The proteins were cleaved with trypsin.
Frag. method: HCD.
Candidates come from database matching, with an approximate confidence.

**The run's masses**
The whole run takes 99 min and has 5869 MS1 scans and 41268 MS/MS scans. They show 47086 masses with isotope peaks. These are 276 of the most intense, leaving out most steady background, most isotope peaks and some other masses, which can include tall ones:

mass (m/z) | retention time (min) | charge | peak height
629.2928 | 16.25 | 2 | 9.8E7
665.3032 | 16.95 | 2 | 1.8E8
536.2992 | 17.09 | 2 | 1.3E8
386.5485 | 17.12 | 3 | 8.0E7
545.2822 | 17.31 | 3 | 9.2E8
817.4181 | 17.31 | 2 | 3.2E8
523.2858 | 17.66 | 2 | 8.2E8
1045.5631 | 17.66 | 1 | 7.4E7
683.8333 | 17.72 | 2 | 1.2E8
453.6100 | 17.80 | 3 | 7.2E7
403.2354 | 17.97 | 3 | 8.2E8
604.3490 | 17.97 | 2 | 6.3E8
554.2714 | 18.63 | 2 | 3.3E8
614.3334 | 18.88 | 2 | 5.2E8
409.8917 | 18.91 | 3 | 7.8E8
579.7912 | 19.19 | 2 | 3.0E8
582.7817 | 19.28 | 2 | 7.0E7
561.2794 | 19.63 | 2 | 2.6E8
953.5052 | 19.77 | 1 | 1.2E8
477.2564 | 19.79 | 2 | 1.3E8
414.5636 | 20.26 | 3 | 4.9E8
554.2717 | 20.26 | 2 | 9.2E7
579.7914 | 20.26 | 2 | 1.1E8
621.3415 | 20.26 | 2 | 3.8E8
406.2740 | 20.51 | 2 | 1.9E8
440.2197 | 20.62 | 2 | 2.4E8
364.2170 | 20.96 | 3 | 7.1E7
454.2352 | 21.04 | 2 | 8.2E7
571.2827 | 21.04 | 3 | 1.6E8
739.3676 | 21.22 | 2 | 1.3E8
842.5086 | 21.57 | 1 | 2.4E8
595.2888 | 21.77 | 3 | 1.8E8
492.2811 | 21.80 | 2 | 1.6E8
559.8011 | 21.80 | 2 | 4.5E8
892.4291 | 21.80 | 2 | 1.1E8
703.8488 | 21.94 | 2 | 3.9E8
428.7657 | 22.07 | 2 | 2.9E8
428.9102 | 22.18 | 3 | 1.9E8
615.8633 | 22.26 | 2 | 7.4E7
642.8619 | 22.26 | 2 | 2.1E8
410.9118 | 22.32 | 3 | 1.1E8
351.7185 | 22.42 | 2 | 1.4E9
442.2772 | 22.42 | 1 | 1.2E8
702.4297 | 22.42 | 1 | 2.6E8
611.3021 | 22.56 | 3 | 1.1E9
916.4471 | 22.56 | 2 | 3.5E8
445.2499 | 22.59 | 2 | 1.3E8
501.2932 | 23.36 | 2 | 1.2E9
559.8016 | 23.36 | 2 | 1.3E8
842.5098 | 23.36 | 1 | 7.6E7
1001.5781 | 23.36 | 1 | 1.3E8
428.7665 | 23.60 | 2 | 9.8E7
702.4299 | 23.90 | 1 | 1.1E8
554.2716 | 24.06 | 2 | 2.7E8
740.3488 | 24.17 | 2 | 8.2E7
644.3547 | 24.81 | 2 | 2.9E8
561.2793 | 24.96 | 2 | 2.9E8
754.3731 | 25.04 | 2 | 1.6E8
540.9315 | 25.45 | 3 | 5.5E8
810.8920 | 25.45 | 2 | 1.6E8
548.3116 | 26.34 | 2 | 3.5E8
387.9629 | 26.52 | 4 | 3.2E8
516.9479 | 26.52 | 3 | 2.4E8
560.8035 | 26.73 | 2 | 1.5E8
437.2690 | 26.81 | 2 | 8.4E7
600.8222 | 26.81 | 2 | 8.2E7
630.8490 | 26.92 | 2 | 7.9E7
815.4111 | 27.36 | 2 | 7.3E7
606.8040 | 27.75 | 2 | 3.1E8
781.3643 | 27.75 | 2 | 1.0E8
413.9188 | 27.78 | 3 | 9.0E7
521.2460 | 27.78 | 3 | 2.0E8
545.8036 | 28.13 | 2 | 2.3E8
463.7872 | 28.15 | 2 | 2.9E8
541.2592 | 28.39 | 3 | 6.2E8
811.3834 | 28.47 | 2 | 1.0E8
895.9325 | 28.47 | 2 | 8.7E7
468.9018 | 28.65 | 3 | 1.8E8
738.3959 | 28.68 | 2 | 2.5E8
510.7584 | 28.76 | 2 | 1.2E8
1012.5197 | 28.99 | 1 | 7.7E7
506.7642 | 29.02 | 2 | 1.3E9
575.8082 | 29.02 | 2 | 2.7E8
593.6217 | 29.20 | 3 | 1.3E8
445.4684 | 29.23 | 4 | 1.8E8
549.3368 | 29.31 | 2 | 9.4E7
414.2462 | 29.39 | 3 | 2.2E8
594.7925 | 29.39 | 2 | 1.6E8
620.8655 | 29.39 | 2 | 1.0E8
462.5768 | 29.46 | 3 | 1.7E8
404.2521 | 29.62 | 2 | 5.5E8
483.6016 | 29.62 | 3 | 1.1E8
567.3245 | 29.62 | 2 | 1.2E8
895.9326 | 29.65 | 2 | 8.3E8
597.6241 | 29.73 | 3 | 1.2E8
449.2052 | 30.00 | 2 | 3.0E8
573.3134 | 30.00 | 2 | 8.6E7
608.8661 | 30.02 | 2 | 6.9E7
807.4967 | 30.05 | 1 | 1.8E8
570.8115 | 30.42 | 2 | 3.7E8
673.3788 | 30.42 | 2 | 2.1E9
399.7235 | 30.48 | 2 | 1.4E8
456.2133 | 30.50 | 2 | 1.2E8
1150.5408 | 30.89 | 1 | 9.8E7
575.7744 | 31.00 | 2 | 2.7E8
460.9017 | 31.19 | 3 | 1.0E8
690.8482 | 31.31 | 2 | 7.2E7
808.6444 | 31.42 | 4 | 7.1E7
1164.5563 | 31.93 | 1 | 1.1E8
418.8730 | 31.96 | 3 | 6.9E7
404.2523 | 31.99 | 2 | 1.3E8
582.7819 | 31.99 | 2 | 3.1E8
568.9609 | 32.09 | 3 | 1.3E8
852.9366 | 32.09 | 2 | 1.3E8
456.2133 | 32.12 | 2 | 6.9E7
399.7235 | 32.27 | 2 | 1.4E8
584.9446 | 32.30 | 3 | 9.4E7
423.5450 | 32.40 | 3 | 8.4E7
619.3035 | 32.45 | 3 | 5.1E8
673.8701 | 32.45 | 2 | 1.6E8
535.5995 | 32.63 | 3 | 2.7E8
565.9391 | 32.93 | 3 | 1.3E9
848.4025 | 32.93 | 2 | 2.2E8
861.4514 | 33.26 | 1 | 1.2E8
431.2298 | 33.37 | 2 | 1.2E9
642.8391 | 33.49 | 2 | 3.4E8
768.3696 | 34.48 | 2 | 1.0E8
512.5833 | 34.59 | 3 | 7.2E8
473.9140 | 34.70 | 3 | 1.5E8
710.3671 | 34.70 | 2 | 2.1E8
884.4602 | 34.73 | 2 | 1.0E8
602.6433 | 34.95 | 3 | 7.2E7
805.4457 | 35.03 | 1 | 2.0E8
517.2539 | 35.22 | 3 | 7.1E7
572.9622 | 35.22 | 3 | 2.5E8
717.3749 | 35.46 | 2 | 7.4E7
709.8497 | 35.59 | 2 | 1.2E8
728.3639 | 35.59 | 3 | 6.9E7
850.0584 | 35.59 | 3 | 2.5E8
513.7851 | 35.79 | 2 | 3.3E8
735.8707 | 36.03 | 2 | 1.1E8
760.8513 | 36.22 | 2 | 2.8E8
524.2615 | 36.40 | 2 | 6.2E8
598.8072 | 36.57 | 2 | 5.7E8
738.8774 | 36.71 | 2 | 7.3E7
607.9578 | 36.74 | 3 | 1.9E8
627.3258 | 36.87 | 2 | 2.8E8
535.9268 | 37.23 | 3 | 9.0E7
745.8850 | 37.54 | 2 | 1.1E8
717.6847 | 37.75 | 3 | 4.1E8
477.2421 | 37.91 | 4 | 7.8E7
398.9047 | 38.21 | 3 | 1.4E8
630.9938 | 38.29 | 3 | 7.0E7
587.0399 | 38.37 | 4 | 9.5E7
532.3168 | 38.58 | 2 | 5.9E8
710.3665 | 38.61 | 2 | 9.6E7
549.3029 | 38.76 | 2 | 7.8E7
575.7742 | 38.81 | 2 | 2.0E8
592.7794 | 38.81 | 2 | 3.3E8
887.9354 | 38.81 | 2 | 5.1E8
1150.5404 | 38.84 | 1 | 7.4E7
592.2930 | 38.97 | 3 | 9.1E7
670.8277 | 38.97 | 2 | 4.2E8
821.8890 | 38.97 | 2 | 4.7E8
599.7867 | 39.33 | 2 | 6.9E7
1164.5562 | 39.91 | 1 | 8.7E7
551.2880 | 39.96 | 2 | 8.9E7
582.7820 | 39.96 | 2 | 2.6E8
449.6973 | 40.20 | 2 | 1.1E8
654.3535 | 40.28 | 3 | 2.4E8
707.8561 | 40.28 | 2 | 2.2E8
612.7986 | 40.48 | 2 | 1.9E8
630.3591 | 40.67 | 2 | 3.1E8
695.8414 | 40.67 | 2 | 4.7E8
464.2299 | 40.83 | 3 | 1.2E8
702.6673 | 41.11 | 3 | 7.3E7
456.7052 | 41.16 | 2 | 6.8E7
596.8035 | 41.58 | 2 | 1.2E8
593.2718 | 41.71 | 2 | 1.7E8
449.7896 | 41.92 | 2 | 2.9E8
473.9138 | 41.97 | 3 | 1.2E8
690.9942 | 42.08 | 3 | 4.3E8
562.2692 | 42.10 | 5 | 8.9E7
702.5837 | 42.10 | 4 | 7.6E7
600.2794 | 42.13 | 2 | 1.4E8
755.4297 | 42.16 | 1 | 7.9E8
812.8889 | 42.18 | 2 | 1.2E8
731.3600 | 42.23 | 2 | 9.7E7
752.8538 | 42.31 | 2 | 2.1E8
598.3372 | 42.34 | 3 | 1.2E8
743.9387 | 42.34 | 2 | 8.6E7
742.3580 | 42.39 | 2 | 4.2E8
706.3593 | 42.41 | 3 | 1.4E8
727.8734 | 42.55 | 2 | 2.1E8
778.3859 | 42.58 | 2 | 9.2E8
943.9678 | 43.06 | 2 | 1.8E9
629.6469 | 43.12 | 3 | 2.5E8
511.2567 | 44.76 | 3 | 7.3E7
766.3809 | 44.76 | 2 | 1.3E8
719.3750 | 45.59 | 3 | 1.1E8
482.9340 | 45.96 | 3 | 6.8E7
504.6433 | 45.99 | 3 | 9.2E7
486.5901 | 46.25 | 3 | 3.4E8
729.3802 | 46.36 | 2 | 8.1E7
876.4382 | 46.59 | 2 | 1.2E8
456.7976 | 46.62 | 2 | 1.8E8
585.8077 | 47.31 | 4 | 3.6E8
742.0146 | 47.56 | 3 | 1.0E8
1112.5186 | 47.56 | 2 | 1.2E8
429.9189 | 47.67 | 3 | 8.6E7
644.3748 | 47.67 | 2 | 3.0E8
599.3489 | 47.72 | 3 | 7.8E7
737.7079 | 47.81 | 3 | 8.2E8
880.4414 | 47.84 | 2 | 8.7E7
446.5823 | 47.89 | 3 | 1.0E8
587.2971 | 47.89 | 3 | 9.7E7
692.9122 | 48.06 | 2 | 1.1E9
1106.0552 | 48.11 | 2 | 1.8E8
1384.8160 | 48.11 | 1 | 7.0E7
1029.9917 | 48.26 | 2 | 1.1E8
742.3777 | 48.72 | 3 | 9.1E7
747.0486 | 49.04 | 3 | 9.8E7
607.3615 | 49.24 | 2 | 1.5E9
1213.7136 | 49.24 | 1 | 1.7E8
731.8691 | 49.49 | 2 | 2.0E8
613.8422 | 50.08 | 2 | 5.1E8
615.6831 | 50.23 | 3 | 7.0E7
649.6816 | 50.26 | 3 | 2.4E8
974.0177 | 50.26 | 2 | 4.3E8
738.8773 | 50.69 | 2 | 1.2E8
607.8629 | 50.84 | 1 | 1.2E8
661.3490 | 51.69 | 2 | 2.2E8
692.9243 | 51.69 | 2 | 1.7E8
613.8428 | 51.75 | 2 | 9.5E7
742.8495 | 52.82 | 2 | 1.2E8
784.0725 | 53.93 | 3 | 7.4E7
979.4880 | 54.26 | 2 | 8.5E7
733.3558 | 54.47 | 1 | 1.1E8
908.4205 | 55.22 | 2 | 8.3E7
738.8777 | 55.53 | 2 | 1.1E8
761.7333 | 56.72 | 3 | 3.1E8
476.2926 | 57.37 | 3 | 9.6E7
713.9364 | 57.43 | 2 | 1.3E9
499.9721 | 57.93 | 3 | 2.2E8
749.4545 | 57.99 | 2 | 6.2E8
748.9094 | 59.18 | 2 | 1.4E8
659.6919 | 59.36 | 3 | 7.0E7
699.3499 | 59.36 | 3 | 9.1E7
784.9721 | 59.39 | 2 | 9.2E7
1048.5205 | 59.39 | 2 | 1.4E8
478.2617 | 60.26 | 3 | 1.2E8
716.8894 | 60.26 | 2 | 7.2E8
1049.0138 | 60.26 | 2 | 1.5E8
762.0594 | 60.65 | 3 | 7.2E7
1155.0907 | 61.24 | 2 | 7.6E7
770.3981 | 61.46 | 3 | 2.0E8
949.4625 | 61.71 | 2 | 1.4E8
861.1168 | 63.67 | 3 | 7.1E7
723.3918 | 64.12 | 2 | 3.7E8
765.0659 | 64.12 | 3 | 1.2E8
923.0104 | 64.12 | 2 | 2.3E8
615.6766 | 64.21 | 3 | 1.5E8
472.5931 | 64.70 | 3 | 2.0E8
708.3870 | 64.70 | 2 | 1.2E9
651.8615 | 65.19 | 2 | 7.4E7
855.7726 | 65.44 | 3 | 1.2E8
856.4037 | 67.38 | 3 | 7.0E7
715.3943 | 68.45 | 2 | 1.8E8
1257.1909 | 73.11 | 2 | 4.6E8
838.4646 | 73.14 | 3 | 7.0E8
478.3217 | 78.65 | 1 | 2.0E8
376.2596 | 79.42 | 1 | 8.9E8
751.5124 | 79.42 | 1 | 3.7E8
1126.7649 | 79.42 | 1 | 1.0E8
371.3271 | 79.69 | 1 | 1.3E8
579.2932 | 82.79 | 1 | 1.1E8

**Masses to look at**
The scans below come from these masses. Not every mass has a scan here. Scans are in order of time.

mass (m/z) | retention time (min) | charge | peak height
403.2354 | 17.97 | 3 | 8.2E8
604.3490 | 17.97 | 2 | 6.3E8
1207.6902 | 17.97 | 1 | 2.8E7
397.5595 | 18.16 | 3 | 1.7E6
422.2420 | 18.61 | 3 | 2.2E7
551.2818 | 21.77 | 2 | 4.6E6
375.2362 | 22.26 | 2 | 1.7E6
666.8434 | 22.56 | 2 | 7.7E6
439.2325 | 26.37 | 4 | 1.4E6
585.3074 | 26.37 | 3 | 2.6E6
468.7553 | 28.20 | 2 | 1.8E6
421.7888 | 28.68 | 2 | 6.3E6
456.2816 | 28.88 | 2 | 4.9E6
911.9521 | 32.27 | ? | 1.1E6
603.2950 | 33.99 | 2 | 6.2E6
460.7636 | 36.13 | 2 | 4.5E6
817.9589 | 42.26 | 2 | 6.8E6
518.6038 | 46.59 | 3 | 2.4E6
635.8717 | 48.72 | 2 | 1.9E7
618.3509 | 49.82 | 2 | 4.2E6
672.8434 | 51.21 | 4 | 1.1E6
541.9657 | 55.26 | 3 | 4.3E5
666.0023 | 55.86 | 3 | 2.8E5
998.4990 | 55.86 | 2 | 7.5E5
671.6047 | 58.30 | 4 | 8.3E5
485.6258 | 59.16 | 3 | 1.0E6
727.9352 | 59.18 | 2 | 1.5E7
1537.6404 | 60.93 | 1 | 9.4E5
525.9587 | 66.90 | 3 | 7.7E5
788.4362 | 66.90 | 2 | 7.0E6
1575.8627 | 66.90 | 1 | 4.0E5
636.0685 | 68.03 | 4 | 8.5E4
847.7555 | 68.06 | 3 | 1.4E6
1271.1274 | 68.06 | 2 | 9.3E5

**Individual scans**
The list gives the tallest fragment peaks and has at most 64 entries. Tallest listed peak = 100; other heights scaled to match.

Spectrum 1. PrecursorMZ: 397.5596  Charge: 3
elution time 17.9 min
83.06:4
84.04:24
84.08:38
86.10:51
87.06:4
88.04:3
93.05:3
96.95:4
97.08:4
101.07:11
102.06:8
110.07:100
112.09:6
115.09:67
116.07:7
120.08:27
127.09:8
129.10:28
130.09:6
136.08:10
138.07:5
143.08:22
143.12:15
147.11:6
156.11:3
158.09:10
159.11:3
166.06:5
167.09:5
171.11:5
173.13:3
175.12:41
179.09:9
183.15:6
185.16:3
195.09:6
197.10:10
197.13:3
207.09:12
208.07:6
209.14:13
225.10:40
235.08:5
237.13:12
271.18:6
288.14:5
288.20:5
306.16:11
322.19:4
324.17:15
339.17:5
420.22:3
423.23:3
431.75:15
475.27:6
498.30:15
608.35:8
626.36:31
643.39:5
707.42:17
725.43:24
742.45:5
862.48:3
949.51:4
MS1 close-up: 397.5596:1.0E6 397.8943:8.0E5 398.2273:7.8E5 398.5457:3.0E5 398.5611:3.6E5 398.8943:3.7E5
Explained peaks: none
Top hit: no peptide assigned

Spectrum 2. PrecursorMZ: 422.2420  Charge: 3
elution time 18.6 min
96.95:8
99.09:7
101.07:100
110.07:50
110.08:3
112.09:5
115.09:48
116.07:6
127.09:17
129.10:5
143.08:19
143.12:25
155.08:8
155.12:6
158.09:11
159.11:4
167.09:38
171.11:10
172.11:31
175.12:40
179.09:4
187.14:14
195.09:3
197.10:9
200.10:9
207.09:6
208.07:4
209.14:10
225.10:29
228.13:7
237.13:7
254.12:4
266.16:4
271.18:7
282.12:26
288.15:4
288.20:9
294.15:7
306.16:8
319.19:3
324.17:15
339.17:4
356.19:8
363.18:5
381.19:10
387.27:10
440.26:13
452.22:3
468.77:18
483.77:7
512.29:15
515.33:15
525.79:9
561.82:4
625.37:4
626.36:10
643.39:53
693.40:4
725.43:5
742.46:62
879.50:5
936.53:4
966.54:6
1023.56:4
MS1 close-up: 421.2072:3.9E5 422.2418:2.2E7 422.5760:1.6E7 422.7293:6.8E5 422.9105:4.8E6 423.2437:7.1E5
Explained peaks:
mz,ion
175.12,y1+
288.20,y2+
387.27,y3+
515.33,y4+
643.39,y5+
742.46,y6+
936.53,y7+
468.77,y7++
512.29,y8++
561.82,y9++
143.08,b2+
158.09,y1-NH3+
271.18,y2-NH3+
626.36,y5-NH3+
725.43,y6-NH3+
115.09,a2+
143.12,internal AV-CO
171.11,internal AV
228.13,internal VQ
254.12,internal SH[Carbamidomethyl]-CO
266.16,internal H[Carbamidomethyl]V-CO
282.12,internal SH[Carbamidomethyl]
294.15,internal H[Carbamidomethyl]V
356.19,internal VQQ
363.18,internal VSH[Carbamidomethyl]-H2O
381.19,internal VSH[Carbamidomethyl]
452.22,internal AVSH[Carbamidomethyl]
101.07,imm Q
110.07,imm H
112.09,imm R-NH3
Top hit: AAVSH[Carbamidomethyl]VQQVLR - 0.70

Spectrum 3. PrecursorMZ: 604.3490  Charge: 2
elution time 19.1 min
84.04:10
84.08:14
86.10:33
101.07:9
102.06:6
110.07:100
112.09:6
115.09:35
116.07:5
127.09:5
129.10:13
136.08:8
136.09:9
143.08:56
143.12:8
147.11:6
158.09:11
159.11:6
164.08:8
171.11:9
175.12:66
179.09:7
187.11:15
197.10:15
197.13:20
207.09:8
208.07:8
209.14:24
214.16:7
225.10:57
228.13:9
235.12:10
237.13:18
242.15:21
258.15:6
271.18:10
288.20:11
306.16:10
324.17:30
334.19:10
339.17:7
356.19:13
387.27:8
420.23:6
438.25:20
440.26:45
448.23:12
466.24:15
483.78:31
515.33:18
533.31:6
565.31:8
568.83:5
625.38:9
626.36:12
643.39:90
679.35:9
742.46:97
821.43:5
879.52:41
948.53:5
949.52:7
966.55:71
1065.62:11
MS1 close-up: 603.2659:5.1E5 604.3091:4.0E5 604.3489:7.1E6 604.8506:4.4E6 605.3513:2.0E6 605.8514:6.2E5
Explained peaks:
mz,ion
175.12,y1+
288.20,y2+
387.27,y3+
515.33,y4+
643.39,y5+
742.46,y6+
879.52,y7+
440.26,y7++
966.55,y8+
483.78,y8++
1065.62,y9+
533.31,y9++
568.83,y10++
143.08,b2+
242.15,b3+
466.24,b5+
565.31,b6+
821.43,b8+
158.09,y1-NH3+
271.18,y2-NH3+
626.36,y5-NH3+
948.53,y8-H2O+
949.52,y8-NH3+
448.23,b5-H2O+
115.09,a2+
214.16,a3+
438.25,a5+
143.12,internal AV-CO
159.11,internal VS-CO
171.11,internal AV
187.11,internal VS
197.10,internal SH-CO
207.09,internal SH-H2O
209.14,internal HV-CO
225.10,internal SH
228.13,internal VQ
237.13,internal HV
258.15,internal AVS
306.16,internal VSH-H2O
324.17,internal VSH
356.19,internal VQQ
84.04,imm Q-NH3
86.10,imm L/I
101.07,imm Q
110.07,imm H
112.09,imm R-NH3
Top hit: AAVSHVQQVLR - 0.99

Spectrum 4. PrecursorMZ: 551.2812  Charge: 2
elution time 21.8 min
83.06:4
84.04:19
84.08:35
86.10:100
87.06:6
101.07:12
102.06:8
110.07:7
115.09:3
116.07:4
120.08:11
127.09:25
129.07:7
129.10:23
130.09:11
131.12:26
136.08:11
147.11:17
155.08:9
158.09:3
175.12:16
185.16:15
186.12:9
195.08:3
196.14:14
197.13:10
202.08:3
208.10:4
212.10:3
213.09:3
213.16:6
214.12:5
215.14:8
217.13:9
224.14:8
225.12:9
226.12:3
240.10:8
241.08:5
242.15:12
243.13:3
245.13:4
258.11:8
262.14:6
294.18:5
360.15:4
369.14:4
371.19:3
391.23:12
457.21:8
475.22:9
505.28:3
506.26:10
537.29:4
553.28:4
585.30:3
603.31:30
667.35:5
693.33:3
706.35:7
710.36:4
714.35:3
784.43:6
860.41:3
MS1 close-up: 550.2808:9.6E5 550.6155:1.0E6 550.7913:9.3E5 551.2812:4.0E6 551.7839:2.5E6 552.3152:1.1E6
Explained peaks:
mz,ion
147.11,y1+
262.14,y2+
506.26,y4+
603.31,y5+
860.41,y7+
242.15,b2+
371.19,b3+
129.10,y1-H2O+
130.09,y1-NH3+
585.30,y5-H2O+
714.35,y6-NH3+
224.14,b2-H2O+
225.12,b2-NH3+
360.15,internal PFD
457.21,internal PPFD
84.04,imm E-H2O
84.08,imm K-NH3
86.10,imm L/I
101.07,imm Q
102.06,imm E
120.08,imm F
Top hit: LQEQPPFDK - 0.99

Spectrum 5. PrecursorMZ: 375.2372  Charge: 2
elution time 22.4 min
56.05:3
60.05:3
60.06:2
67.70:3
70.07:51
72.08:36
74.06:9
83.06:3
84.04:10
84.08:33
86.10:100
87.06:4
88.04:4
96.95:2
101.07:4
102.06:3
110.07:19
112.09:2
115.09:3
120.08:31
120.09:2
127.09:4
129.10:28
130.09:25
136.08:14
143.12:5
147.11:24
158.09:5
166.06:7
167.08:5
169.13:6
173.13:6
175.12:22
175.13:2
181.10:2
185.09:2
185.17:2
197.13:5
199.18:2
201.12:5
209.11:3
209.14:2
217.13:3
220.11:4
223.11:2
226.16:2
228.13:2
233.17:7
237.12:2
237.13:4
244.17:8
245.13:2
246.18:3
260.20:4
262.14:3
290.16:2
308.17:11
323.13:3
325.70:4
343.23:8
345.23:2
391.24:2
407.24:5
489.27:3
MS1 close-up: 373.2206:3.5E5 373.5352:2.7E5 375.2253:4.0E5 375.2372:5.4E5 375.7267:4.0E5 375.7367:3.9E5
Explained peaks:
mz,ion
147.11,y1+
246.18,y2+
343.23,y3+
325.70,y6++
237.13,b2+
308.17,b3+
407.24,b4+
129.10,y1-H2O+
130.09,y1-NH3+
290.16,b3-H2O+
209.14,a2+
70.07,imm P
72.08,imm V
84.08,imm K-NH3
110.07,imm H
Top hit: VHAVPVK - 0.98

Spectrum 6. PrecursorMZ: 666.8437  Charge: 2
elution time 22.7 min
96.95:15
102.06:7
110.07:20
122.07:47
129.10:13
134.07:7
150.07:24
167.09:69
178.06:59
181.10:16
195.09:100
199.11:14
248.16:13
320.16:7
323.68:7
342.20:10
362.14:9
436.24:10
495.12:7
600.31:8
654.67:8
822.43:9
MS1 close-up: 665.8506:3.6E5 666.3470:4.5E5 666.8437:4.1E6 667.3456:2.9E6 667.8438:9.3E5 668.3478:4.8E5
Explained peaks:
mz,ion
248.16,y2+
436.24,y4+
195.09,b2+
129.10,y1-H2O+
167.09,a2+
181.10,internal PT-H2O
199.11,internal PT
342.20,internal LID
110.07,imm H
Top hit: GHPTLIDYTSTK - 0.80

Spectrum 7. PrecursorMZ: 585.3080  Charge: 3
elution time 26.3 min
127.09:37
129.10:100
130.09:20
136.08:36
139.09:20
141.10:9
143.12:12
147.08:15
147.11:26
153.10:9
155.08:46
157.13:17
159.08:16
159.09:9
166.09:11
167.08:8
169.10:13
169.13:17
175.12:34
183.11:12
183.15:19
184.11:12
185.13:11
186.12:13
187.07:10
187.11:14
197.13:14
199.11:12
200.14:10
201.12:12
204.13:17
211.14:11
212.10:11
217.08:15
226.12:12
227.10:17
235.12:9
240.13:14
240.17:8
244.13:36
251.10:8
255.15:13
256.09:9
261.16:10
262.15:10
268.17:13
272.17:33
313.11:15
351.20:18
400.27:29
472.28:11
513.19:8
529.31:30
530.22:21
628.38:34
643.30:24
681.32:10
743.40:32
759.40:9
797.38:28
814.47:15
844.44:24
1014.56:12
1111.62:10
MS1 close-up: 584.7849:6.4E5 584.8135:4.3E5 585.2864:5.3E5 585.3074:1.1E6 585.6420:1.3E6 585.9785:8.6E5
Explained peaks:
mz,ion
175.12,y1+
272.17,y2+
400.27,y3+
529.31,y4+
628.38,y5+
743.40,y6+
844.44,y7+
1014.56,y9+
1111.62,y10+
186.12,b2+
530.22,b5+
643.30,b6+
797.38,b8+
255.15,y2-NH3+
169.10,b2-NH3+
513.19,b5-NH3+
268.17,internal LPG
Top hit: KGDNDLPGLTDVEKPR - 0.99

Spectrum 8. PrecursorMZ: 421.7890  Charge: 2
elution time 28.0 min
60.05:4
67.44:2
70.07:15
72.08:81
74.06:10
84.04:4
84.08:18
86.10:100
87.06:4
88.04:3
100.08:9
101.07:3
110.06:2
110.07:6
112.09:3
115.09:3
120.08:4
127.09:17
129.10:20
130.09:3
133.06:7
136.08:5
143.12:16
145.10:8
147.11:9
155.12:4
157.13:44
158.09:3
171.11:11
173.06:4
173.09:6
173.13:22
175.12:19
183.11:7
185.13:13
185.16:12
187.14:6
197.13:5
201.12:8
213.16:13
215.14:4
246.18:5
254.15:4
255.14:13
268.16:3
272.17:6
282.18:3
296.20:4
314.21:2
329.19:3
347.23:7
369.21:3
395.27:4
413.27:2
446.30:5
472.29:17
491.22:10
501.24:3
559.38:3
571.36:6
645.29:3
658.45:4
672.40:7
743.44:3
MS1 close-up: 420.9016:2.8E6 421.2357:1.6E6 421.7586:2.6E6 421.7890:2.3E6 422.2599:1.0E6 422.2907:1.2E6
Explained peaks:
mz,ion
147.11,y1+
246.18,y2+
347.23,y3+
446.30,y4+
559.38,y5+
658.45,y6+
185.13,b2+
129.10,y1-H2O+
130.09,y1-NH3+
215.14,y4-NH3++
157.13,a2+
413.27,precursor-NH3++
173.13,internal VT-CO
183.11,internal VT-H2O
185.16,internal IV-CO
201.12,internal VT
213.16,internal IV
296.20,internal IVT-H2O
314.21,internal IVT
72.08,imm V
74.06,imm T
84.08,imm K-NH3
86.10,imm L/I
Top hit: AIVIVTVK - 0.99
Likely interfering peptide: VATVSLPR (2+), giving b2+ 171.11, y1+ 175.12, y2+ 272.17, y4+ 472.29, y5+ 571.36, y6+ 672.40, y7+ 743.44

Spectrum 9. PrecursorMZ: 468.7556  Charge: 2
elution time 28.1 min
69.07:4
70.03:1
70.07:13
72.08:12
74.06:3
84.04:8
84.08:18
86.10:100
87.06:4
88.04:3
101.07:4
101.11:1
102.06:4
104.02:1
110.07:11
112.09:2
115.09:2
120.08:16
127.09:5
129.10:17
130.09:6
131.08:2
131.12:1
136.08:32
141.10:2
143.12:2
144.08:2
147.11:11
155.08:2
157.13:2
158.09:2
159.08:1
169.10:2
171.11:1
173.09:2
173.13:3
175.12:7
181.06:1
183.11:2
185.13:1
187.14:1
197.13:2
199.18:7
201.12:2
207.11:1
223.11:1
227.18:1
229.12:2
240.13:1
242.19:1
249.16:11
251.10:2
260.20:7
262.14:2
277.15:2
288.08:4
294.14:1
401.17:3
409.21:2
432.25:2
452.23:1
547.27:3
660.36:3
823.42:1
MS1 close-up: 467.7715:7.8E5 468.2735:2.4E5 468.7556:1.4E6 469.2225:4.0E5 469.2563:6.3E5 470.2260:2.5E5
Explained peaks:
mz,ion
147.11,y1+
260.20,y2+
432.25,y4+
547.27,y5+
660.36,y6+
823.42,y7+
277.15,b2+
129.10,y1-H2O+
130.09,y1-NH3+
242.19,y2-H2O+
249.16,a2+
201.12,internal ID-CO
229.12,internal ID
288.08,internal DGD
401.17,internal IDGD
84.08,imm K-NH3
86.10,imm L/I
88.04,imm D
101.11,imm K
136.08,imm Y
Top hit: IYIDGDLK - 0.99

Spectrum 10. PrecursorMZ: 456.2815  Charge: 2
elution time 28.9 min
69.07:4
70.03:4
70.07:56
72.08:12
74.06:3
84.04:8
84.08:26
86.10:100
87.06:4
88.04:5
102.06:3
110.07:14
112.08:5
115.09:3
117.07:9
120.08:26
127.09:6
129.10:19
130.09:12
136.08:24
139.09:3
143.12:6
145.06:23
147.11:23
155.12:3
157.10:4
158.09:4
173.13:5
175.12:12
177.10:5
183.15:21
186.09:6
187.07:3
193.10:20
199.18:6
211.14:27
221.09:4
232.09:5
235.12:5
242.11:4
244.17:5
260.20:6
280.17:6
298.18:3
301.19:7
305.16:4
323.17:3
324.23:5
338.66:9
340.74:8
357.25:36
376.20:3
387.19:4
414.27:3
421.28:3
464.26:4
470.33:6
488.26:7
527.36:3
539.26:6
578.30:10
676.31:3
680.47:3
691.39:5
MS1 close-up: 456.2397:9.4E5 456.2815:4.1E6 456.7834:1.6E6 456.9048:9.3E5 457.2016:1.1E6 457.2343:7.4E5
Explained peaks:
mz,ion
147.11,y1+
260.20,y2+
357.25,y3+
470.33,y4+
680.47,y6+
340.74,y6++
145.06,b2+
232.09,b3+
129.10,y1-H2O+
130.09,y1-NH3+
117.07,a2+
183.15,internal PL-CO
211.14,internal PL
242.11,internal GSP
280.17,internal SPL-H2O
298.18,internal SPL
324.23,internal PLI
421.28,internal PLIP
70.07,imm P
84.08,imm K-NH3
86.10,imm L/I
Top hit: SGSPLIPLK - 0.99

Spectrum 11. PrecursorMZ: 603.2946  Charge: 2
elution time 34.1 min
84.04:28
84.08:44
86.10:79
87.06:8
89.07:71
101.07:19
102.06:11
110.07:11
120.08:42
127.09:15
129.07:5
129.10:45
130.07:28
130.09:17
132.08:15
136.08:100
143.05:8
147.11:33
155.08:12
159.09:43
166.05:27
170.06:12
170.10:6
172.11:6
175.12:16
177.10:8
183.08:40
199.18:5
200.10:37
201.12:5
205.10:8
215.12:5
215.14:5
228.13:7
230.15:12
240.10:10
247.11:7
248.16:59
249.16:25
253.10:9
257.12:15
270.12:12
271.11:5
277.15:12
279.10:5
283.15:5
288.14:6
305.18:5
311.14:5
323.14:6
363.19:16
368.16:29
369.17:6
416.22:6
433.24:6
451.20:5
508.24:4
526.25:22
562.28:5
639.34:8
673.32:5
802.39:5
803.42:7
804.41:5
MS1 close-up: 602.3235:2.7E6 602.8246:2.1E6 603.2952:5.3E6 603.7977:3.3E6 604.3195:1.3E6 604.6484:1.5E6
Explained peaks:
mz,ion
147.11,y1+
248.16,y2+
363.19,y3+
526.25,y4+
639.34,y5+
200.10,b2+
257.12,b3+
129.10,y1-H2O+
130.09,y1-NH3+
230.15,y2-H2O+
508.24,y4-H2O+
183.08,b2-NH3+
240.10,b3-NH3+
172.11,a2+
177.10,internal GF-CO
205.10,internal GF
249.16,internal YI-CO
277.15,internal YI
279.10,internal YD
283.15,internal FY-CO
311.14,internal FY
368.16,internal GFY
84.04,imm Q-NH3
84.08,imm K-NH3
86.10,imm L/I
101.07,imm Q
120.08,imm F
136.08,imm Y
Top hit: AQGFYIYDTK - 0.99

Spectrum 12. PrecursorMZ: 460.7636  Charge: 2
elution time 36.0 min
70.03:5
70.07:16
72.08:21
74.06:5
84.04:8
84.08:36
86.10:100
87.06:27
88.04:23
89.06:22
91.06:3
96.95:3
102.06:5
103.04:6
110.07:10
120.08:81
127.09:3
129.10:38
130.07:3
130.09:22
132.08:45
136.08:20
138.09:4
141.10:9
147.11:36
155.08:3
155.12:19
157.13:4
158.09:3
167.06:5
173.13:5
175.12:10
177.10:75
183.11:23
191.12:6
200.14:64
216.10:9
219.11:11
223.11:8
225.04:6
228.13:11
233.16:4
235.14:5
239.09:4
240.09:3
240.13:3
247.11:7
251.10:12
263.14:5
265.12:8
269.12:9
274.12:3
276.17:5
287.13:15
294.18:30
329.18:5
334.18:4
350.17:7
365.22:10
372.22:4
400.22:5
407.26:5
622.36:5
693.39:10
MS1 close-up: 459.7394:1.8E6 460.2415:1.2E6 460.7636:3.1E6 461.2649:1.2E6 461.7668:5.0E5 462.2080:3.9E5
Explained peaks:
mz,ion
147.11,y1+
294.18,y2+
407.26,y3+
622.36,y5+
693.39,y6+
228.13,b2+
400.22,b4+
129.10,y1-H2O+
130.09,y1-NH3+
276.17,y2-H2O+
87.06,a1+
200.14,a2+
372.22,a4+
216.10,internal TN
269.12,internal ATN-H2O
287.13,internal ATN
329.18,internal TNL
74.06,imm T
84.08,imm K-NH3
86.10,imm L/I
120.08,imm F
Top hit: NLATNLFK - 0.99

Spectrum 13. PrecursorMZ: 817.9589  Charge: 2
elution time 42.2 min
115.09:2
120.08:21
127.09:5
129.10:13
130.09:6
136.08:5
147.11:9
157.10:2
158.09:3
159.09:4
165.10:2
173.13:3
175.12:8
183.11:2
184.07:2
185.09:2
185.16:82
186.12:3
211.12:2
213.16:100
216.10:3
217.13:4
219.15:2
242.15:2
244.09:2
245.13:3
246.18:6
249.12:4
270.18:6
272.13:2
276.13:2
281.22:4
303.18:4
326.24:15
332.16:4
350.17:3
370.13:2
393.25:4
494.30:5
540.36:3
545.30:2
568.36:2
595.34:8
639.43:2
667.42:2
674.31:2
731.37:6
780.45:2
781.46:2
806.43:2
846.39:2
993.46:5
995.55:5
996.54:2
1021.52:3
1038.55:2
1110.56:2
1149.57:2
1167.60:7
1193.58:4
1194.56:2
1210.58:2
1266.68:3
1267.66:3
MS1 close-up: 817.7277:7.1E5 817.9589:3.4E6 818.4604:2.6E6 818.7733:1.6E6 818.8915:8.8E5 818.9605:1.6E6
Explained peaks: none
Top hit: unknown

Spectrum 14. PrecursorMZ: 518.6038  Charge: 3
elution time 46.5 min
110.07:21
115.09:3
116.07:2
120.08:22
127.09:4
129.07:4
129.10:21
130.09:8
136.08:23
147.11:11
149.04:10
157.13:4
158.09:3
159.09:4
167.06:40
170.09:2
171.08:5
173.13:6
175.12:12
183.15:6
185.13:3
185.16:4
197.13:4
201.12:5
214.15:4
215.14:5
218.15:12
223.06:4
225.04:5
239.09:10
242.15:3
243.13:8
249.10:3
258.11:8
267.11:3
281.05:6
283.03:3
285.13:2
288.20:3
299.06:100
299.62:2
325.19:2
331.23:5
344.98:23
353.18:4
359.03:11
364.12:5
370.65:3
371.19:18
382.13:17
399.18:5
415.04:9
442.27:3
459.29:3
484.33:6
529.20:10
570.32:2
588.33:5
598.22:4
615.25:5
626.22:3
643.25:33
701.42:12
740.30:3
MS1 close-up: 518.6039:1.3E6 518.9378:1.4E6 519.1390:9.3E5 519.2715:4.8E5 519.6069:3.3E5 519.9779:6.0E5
Explained peaks:
mz,ion
147.11,y1+
218.15,y2+
331.23,y3+
459.29,y4+
588.33,y5+
701.42,y6+
382.13,b3+
529.20,b4+
643.25,b5+
740.30,b6+
370.65,b6++
129.10,y1-H2O+
130.09,y1-NH3+
201.12,y2-NH3+
570.32,y5-H2O+
364.12,b3-H2O+
626.22,b5-NH3+
615.25,a5+
325.19,internal NPL
353.18,internal LEQ-H2O
371.19,internal LEQ
399.18,internal HFN
110.07,imm H
120.08,imm F
Top hit: DEHFNPLLEQIAK - 0.99

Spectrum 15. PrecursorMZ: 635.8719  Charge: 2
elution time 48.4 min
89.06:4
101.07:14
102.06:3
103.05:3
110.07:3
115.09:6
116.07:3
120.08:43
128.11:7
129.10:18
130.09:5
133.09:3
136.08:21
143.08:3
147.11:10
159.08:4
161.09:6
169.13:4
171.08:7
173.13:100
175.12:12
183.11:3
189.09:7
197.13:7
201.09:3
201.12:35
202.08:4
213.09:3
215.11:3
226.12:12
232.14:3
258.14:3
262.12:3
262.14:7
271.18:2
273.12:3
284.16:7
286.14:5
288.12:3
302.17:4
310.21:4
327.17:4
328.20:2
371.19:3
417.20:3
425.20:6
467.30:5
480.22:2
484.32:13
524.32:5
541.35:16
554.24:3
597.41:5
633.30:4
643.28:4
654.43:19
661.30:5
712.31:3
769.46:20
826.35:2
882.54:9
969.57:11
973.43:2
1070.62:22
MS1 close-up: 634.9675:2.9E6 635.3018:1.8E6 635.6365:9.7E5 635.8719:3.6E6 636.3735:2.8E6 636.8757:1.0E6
Explained peaks:
mz,ion
175.12,y1+
484.32,y4+
597.41,y5+
769.46,y6+
882.54,y7+
969.57,y8+
1070.62,y9+
201.12,b2+
302.17,b3+
271.18,y2-NH3+
467.30,y4-NH3+
183.11,b2-H2O+
284.16,b3-H2O+
371.19,b4-H2O+
173.13,a2+
161.09,internal TS-CO
169.13,internal PV-CO
171.08,internal TS-H2O
189.09,internal TS
197.13,internal PV
258.14,internal LD[Carbamidomethyl]-CO
286.14,internal LD[Carbamidomethyl]
310.21,internal LPV
Top hit: TVTSLD[Carbamidomethyl]LPVLR - 0.50

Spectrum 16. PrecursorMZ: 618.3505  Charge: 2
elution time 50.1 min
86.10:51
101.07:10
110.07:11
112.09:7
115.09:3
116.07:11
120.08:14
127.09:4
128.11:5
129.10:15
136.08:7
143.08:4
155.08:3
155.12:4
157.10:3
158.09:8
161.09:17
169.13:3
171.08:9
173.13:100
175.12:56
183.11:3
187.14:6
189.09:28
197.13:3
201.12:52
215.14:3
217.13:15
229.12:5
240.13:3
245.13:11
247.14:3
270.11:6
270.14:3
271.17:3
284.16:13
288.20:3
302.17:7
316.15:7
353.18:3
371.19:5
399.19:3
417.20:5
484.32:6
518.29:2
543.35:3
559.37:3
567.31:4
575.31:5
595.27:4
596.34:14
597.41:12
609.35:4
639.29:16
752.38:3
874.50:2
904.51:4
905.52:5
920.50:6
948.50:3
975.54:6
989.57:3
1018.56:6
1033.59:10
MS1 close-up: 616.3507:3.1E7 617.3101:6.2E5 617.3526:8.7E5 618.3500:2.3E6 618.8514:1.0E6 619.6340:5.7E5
Explained peaks:
mz,ion
175.12,y1+
288.20,y2+
484.32,y4+
597.41,y5+
518.29,y9++
201.12,b2+
302.17,b3+
639.29,b6+
752.38,b7+
948.50,b9+
158.09,y1-NH3+
271.17,y2-NH3+
1018.56,y9-NH3+
183.11,b2-H2O+
284.16,b3-H2O+
371.19,b4-H2O+
173.13,a2+
920.50,a9+
161.09,internal TS-CO
169.13,internal PV-CO
171.08,internal TS-H2O
189.09,internal TS
197.13,internal PV
86.10,imm L/I
112.09,imm R-NH3
Top hit: TVTSLDLPVLR plus a sodium ion in place of a proton (+21.982 Da), site not determined - 0.90

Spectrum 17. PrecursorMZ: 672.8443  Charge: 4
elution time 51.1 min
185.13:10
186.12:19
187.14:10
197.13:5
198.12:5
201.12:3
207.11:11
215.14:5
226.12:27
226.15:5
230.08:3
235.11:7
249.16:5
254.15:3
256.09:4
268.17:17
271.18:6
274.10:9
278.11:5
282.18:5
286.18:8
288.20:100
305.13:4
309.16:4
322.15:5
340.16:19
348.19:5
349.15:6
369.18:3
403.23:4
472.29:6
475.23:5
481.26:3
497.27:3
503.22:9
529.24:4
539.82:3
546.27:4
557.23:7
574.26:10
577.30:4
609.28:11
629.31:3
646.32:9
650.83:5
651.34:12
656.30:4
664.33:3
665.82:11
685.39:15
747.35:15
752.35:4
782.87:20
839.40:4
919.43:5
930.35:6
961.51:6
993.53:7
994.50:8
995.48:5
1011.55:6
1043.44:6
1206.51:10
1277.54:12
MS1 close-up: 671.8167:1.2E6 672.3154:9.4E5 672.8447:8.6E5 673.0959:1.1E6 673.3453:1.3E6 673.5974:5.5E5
Explained peaks:
mz,ion
288.20,y2+
403.23,y3+
646.32,y5+
609.28,y10++
665.82,y11++
747.35,y12++
782.87,y13++
274.10,b3+
685.39,b6+
1011.55,b10+
271.18,y2-NH3+
256.09,b3-H2O+
369.18,b4-H2O+
993.53,b10-H2O+
497.27,b10-H2O++
185.13,internal IA
187.14,internal TI-CO
197.13,internal TI-H2O
207.11,internal AY-CO
215.14,internal TI
226.12,internal PAG
230.08,internal DN
235.11,internal AY
268.17,internal TIA-H2O
282.18,internal LPA
286.18,internal TIA
348.19,internal IAY
Top hit: GDTIK[Carbamidomethyl]LPAGTIAYLANRDDNEDLR - 0.35

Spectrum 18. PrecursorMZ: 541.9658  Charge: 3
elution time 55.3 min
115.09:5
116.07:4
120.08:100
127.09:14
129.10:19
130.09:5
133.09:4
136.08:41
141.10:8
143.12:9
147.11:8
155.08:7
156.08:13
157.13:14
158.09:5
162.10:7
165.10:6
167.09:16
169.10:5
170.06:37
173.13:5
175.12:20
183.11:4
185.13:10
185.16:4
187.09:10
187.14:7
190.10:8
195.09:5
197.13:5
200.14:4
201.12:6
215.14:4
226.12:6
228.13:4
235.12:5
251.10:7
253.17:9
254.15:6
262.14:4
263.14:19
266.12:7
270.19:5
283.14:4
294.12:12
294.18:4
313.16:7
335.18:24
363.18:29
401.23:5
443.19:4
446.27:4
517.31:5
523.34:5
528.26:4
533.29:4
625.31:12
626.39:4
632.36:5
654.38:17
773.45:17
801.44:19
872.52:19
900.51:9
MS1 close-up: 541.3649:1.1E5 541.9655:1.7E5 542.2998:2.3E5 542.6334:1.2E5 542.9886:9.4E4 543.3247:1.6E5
Explained peaks:
mz,ion
263.14,y2+
528.26,y5+
625.31,y6+
313.16,y6++
270.19,b2+
523.34,b5+
654.38,b6+
801.44,b7+
401.23,b7++
900.51,b8+
253.17,b2-NH3+
127.09,b2-NH3++
175.12,b3-H2O++
773.45,a7+
872.52,a8+
226.12,internal PAG
254.15,internal PGV
266.12,internal AGH
363.18,internal PAGH
120.08,imm F
Top hit: LRPGVMFVVPAGHPF - 0.99

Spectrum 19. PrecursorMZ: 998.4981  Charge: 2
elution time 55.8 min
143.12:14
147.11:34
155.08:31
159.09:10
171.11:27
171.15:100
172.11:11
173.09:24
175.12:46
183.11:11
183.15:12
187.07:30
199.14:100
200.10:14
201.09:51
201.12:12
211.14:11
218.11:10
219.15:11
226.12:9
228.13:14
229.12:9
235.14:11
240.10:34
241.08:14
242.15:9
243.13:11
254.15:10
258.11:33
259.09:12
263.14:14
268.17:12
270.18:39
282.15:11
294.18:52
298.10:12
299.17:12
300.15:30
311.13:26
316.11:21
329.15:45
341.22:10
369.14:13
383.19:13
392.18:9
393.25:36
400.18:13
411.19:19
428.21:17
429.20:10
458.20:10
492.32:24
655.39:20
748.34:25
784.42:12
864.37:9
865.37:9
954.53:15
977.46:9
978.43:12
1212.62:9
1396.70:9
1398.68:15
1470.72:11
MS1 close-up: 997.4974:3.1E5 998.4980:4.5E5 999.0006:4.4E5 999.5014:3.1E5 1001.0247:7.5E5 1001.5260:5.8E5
Explained peaks:
mz,ion
147.11,y1+
294.18,y2+
393.25,y3+
492.32,y4+
655.39,y5+
784.42,y6+
954.53,y8+
1212.62,y10+
1398.68,y12+
199.14,b2+
270.18,b3+
171.15,a2+
240.10,internal AGE-H2O
258.11,internal AGE
282.15,internal VAE-H2O
298.10,internal GEE-H2O
300.15,internal VAE
311.13,internal AEQ-H2O
316.11,internal GEE
329.15,internal AEQ
392.18,internal EYV
400.18,internal AEQA
428.21,internal VAEQ
429.20,internal EEGL
Top hit: VVAEQAGEEEGLEYVVFK - 0.99

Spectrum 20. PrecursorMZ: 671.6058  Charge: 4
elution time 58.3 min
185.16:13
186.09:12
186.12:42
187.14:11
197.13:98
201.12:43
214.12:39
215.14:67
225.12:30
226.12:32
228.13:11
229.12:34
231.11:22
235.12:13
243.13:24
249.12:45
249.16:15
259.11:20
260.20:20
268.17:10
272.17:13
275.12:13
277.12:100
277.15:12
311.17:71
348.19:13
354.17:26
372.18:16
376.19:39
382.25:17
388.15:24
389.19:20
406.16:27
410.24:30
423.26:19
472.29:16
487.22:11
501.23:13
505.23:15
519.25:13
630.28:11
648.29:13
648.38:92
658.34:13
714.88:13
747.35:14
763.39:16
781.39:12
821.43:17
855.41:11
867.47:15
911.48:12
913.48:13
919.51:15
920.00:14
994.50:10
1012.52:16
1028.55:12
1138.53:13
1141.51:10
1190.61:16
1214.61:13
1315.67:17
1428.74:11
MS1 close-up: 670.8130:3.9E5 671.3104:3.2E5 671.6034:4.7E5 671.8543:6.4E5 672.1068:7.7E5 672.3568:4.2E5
Explained peaks:
mz,ion
260.20,y2+
423.26,y3+
648.38,y5+
763.39,y6+
1028.55,y8+
1214.61,y10+
1315.67,y11+
658.34,y11++
1428.74,y12+
714.88,y12++
821.43,y14++
919.51,y16++
243.13,b2+
372.18,b3+
519.25,b4+
648.29,b5+
747.35,b6+
225.12,b2-H2O+
354.17,b3-H2O+
501.23,b4-H2O+
630.28,b5-H2O+
215.14,a2+
311.17,internal PVN
376.19,internal FEV
388.15,internal EFE-H2O
389.19,internal PQY
406.16,internal EFE
410.24,internal VPVN
505.23,internal EFEV
Top hit: EIEFEVVPVNVLTGEHKDPQYLK - 0.99

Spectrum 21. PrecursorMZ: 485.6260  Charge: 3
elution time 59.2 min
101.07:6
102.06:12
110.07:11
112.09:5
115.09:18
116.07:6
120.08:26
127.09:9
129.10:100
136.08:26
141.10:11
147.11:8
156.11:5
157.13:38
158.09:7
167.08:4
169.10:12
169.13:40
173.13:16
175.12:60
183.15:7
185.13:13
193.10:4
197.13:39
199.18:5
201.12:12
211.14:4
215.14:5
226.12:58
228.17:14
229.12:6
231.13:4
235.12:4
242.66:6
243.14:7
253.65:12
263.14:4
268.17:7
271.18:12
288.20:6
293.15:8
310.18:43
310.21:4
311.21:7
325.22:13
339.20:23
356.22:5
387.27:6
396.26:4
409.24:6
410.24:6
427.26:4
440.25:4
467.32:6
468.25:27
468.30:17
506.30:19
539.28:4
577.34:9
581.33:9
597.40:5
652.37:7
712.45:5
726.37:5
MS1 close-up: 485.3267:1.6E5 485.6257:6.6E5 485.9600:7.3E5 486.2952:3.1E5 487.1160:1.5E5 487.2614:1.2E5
Explained peaks:
mz,ion
310.18,y2+
409.24,y3+
506.30,y4+
253.65,y4++
577.34,y5+
185.13,b2+
410.24,b4+
652.37,b6+
293.15,y2-NH3+
157.13,a2+
268.17,internal APV
325.22,internal PVK
339.20,internal PQL
356.22,internal LEI
396.26,internal APVK
427.26,internal EILA
468.25,internal PQLE
581.33,internal PQLEI
101.07,imm Q
102.06,imm E
136.08,imm Y
Top hit: LAPQLEILAPVKY - 0.99

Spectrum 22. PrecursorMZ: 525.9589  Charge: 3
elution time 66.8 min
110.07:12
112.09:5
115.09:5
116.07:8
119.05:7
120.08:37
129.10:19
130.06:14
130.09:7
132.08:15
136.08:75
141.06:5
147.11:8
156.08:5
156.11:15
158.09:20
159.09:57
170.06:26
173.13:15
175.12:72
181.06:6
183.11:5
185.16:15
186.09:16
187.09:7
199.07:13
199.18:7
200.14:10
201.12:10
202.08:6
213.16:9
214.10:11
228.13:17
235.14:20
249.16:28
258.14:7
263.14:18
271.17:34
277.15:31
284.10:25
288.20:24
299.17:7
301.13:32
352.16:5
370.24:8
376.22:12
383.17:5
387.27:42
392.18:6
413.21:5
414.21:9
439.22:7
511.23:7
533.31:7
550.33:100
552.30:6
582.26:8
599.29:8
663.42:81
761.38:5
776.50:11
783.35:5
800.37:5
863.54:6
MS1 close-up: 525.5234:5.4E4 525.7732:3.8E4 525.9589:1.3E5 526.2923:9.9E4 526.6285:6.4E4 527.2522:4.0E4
Explained peaks:
mz,ion
175.12,y1+
288.20,y2+
387.27,y3+
550.33,y4+
663.42,y5+
776.50,y6+
863.54,y7+
301.13,b2+
414.21,b3+
599.29,b5+
800.37,b7+
158.09,y1-NH3+
271.17,y2-NH3+
370.24,y3-NH3+
533.31,y4-NH3+
284.10,b2-NH3+
511.23,b4-NH3+
582.26,b5-NH3+
783.35,b7-NH3+
173.13,internal SL-CO
183.11,internal SL-H2O
185.16,internal VI-CO
186.09,internal NA
200.14,internal NI-CO
201.12,internal SL
202.08,internal NS
213.16,internal VI
228.13,internal NI
235.14,internal YV-CO
249.16,internal LY-CO
263.14,internal YV
277.15,internal LY
299.17,internal INA
376.22,internal LYV
413.21,internal NINA
112.09,imm R-NH3
136.08,imm Y
159.09,imm W
Top hit: WNINANSLLYVIR - 0.99

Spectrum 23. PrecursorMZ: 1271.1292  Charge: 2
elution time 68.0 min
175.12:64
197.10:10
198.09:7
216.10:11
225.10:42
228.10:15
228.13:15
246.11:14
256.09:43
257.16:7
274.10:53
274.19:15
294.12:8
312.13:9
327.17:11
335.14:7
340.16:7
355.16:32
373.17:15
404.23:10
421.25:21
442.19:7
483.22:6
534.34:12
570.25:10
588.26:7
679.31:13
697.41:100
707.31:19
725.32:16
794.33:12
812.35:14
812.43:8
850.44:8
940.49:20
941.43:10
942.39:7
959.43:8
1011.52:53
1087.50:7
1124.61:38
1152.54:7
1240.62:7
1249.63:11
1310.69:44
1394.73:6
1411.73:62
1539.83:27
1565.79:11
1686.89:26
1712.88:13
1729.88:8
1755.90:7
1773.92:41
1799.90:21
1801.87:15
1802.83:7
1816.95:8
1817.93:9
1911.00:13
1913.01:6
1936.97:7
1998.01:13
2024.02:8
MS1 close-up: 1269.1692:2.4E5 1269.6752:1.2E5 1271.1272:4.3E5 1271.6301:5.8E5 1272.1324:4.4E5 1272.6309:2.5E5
Explained peaks:
mz,ion
175.12,y1+
274.19,y2+
421.25,y3+
534.34,y4+
697.41,y5+
812.43,y6+
940.49,y7+
1011.52,y8+
1124.61,y9+
1310.69,y10+
1411.73,y11+
1729.88,y13+
1816.95,y14+
274.10,b3+
373.17,b4+
588.26,b6+
725.32,b7+
812.35,b8+
959.43,b9+
257.16,y2-NH3+
404.23,y3-NH3+
1565.79,y12-NH3+
1712.88,y13-NH3+
1799.90,y14-NH3+
1936.97,y15-NH3+
2024.02,y16-NH3+
256.09,b3-H2O+
355.16,b4-H2O+
483.22,b5-H2O+
570.25,b6-H2O+
707.31,b7-H2O+
794.33,b8-H2O+
942.39,b9-NH3+
246.11,a3+
197.10,internal SH-CO
198.09,internal QS-H2O
216.10,internal QS
225.10,internal SH
228.13,internal VQ
294.12,internal SHS-H2O
312.13,internal SHS
Top hit: DGTVQSHSFK[Carbamyl]TWLAQDYLFVR - 0.90

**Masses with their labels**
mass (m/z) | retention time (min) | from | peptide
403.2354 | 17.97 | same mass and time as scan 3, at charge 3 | AAVSHVQQVLR
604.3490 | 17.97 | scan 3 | AAVSHVQQVLR
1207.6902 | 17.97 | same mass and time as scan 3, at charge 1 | AAVSHVQQVLR
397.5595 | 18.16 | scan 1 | not assigned
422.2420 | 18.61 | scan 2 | AAVSH[Carbamidomethyl]VQQVLR (uncertain)
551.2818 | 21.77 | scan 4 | LQEQPPFDK
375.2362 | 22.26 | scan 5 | VHAVPVK
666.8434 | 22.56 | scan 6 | GHPTLIDYTSTK (uncertain)
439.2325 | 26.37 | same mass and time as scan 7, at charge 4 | KGDNDLPGLTDVEKPR
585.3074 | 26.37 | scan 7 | KGDNDLPGLTDVEKPR
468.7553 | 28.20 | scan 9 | IYIDGDLK
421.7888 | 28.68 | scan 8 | AIVIVTVK
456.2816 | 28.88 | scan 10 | SGSPLIPLK
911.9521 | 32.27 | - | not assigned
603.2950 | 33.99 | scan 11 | AQGFYIYDTK
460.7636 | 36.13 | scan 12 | NLATNLFK
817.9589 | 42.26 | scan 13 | not assigned
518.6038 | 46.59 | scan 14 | DEHFNPLLEQIAK
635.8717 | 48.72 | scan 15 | TVTSLD[Carbamidomethyl]LPVLR (uncertain)
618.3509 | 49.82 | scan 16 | TVTSLDLPVLR + a sodium ion in place of a proton (+21.982 Da) (site open)
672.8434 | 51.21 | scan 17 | GDTIK[Carbamidomethyl]LPAGTIAYLANRDDNEDLR (only a guess)
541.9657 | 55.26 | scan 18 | LRPGVMFVVPAGHPF
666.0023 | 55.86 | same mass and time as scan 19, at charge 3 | VVAEQAGEEEGLEYVVFK
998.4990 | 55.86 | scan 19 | VVAEQAGEEEGLEYVVFK
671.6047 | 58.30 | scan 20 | EIEFEVVPVNVLTGEHKDPQYLK
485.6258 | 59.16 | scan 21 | LAPQLEILAPVKY
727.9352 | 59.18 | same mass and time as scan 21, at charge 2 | LAPQLEILAPVKY
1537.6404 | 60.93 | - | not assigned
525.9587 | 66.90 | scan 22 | WNINANSLLYVIR
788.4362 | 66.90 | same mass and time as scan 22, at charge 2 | WNINANSLLYVIR
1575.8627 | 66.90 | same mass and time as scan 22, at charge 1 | WNINANSLLYVIR
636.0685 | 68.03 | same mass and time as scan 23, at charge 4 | DGTVQSHSFK[Carbamyl]TWLAQDYLFVR
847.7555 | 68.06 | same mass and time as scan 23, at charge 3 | DGTVQSHSFK[Carbamyl]TWLAQDYLFVR
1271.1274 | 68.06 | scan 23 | DGTVQSHSFK[Carbamyl]TWLAQDYLFVR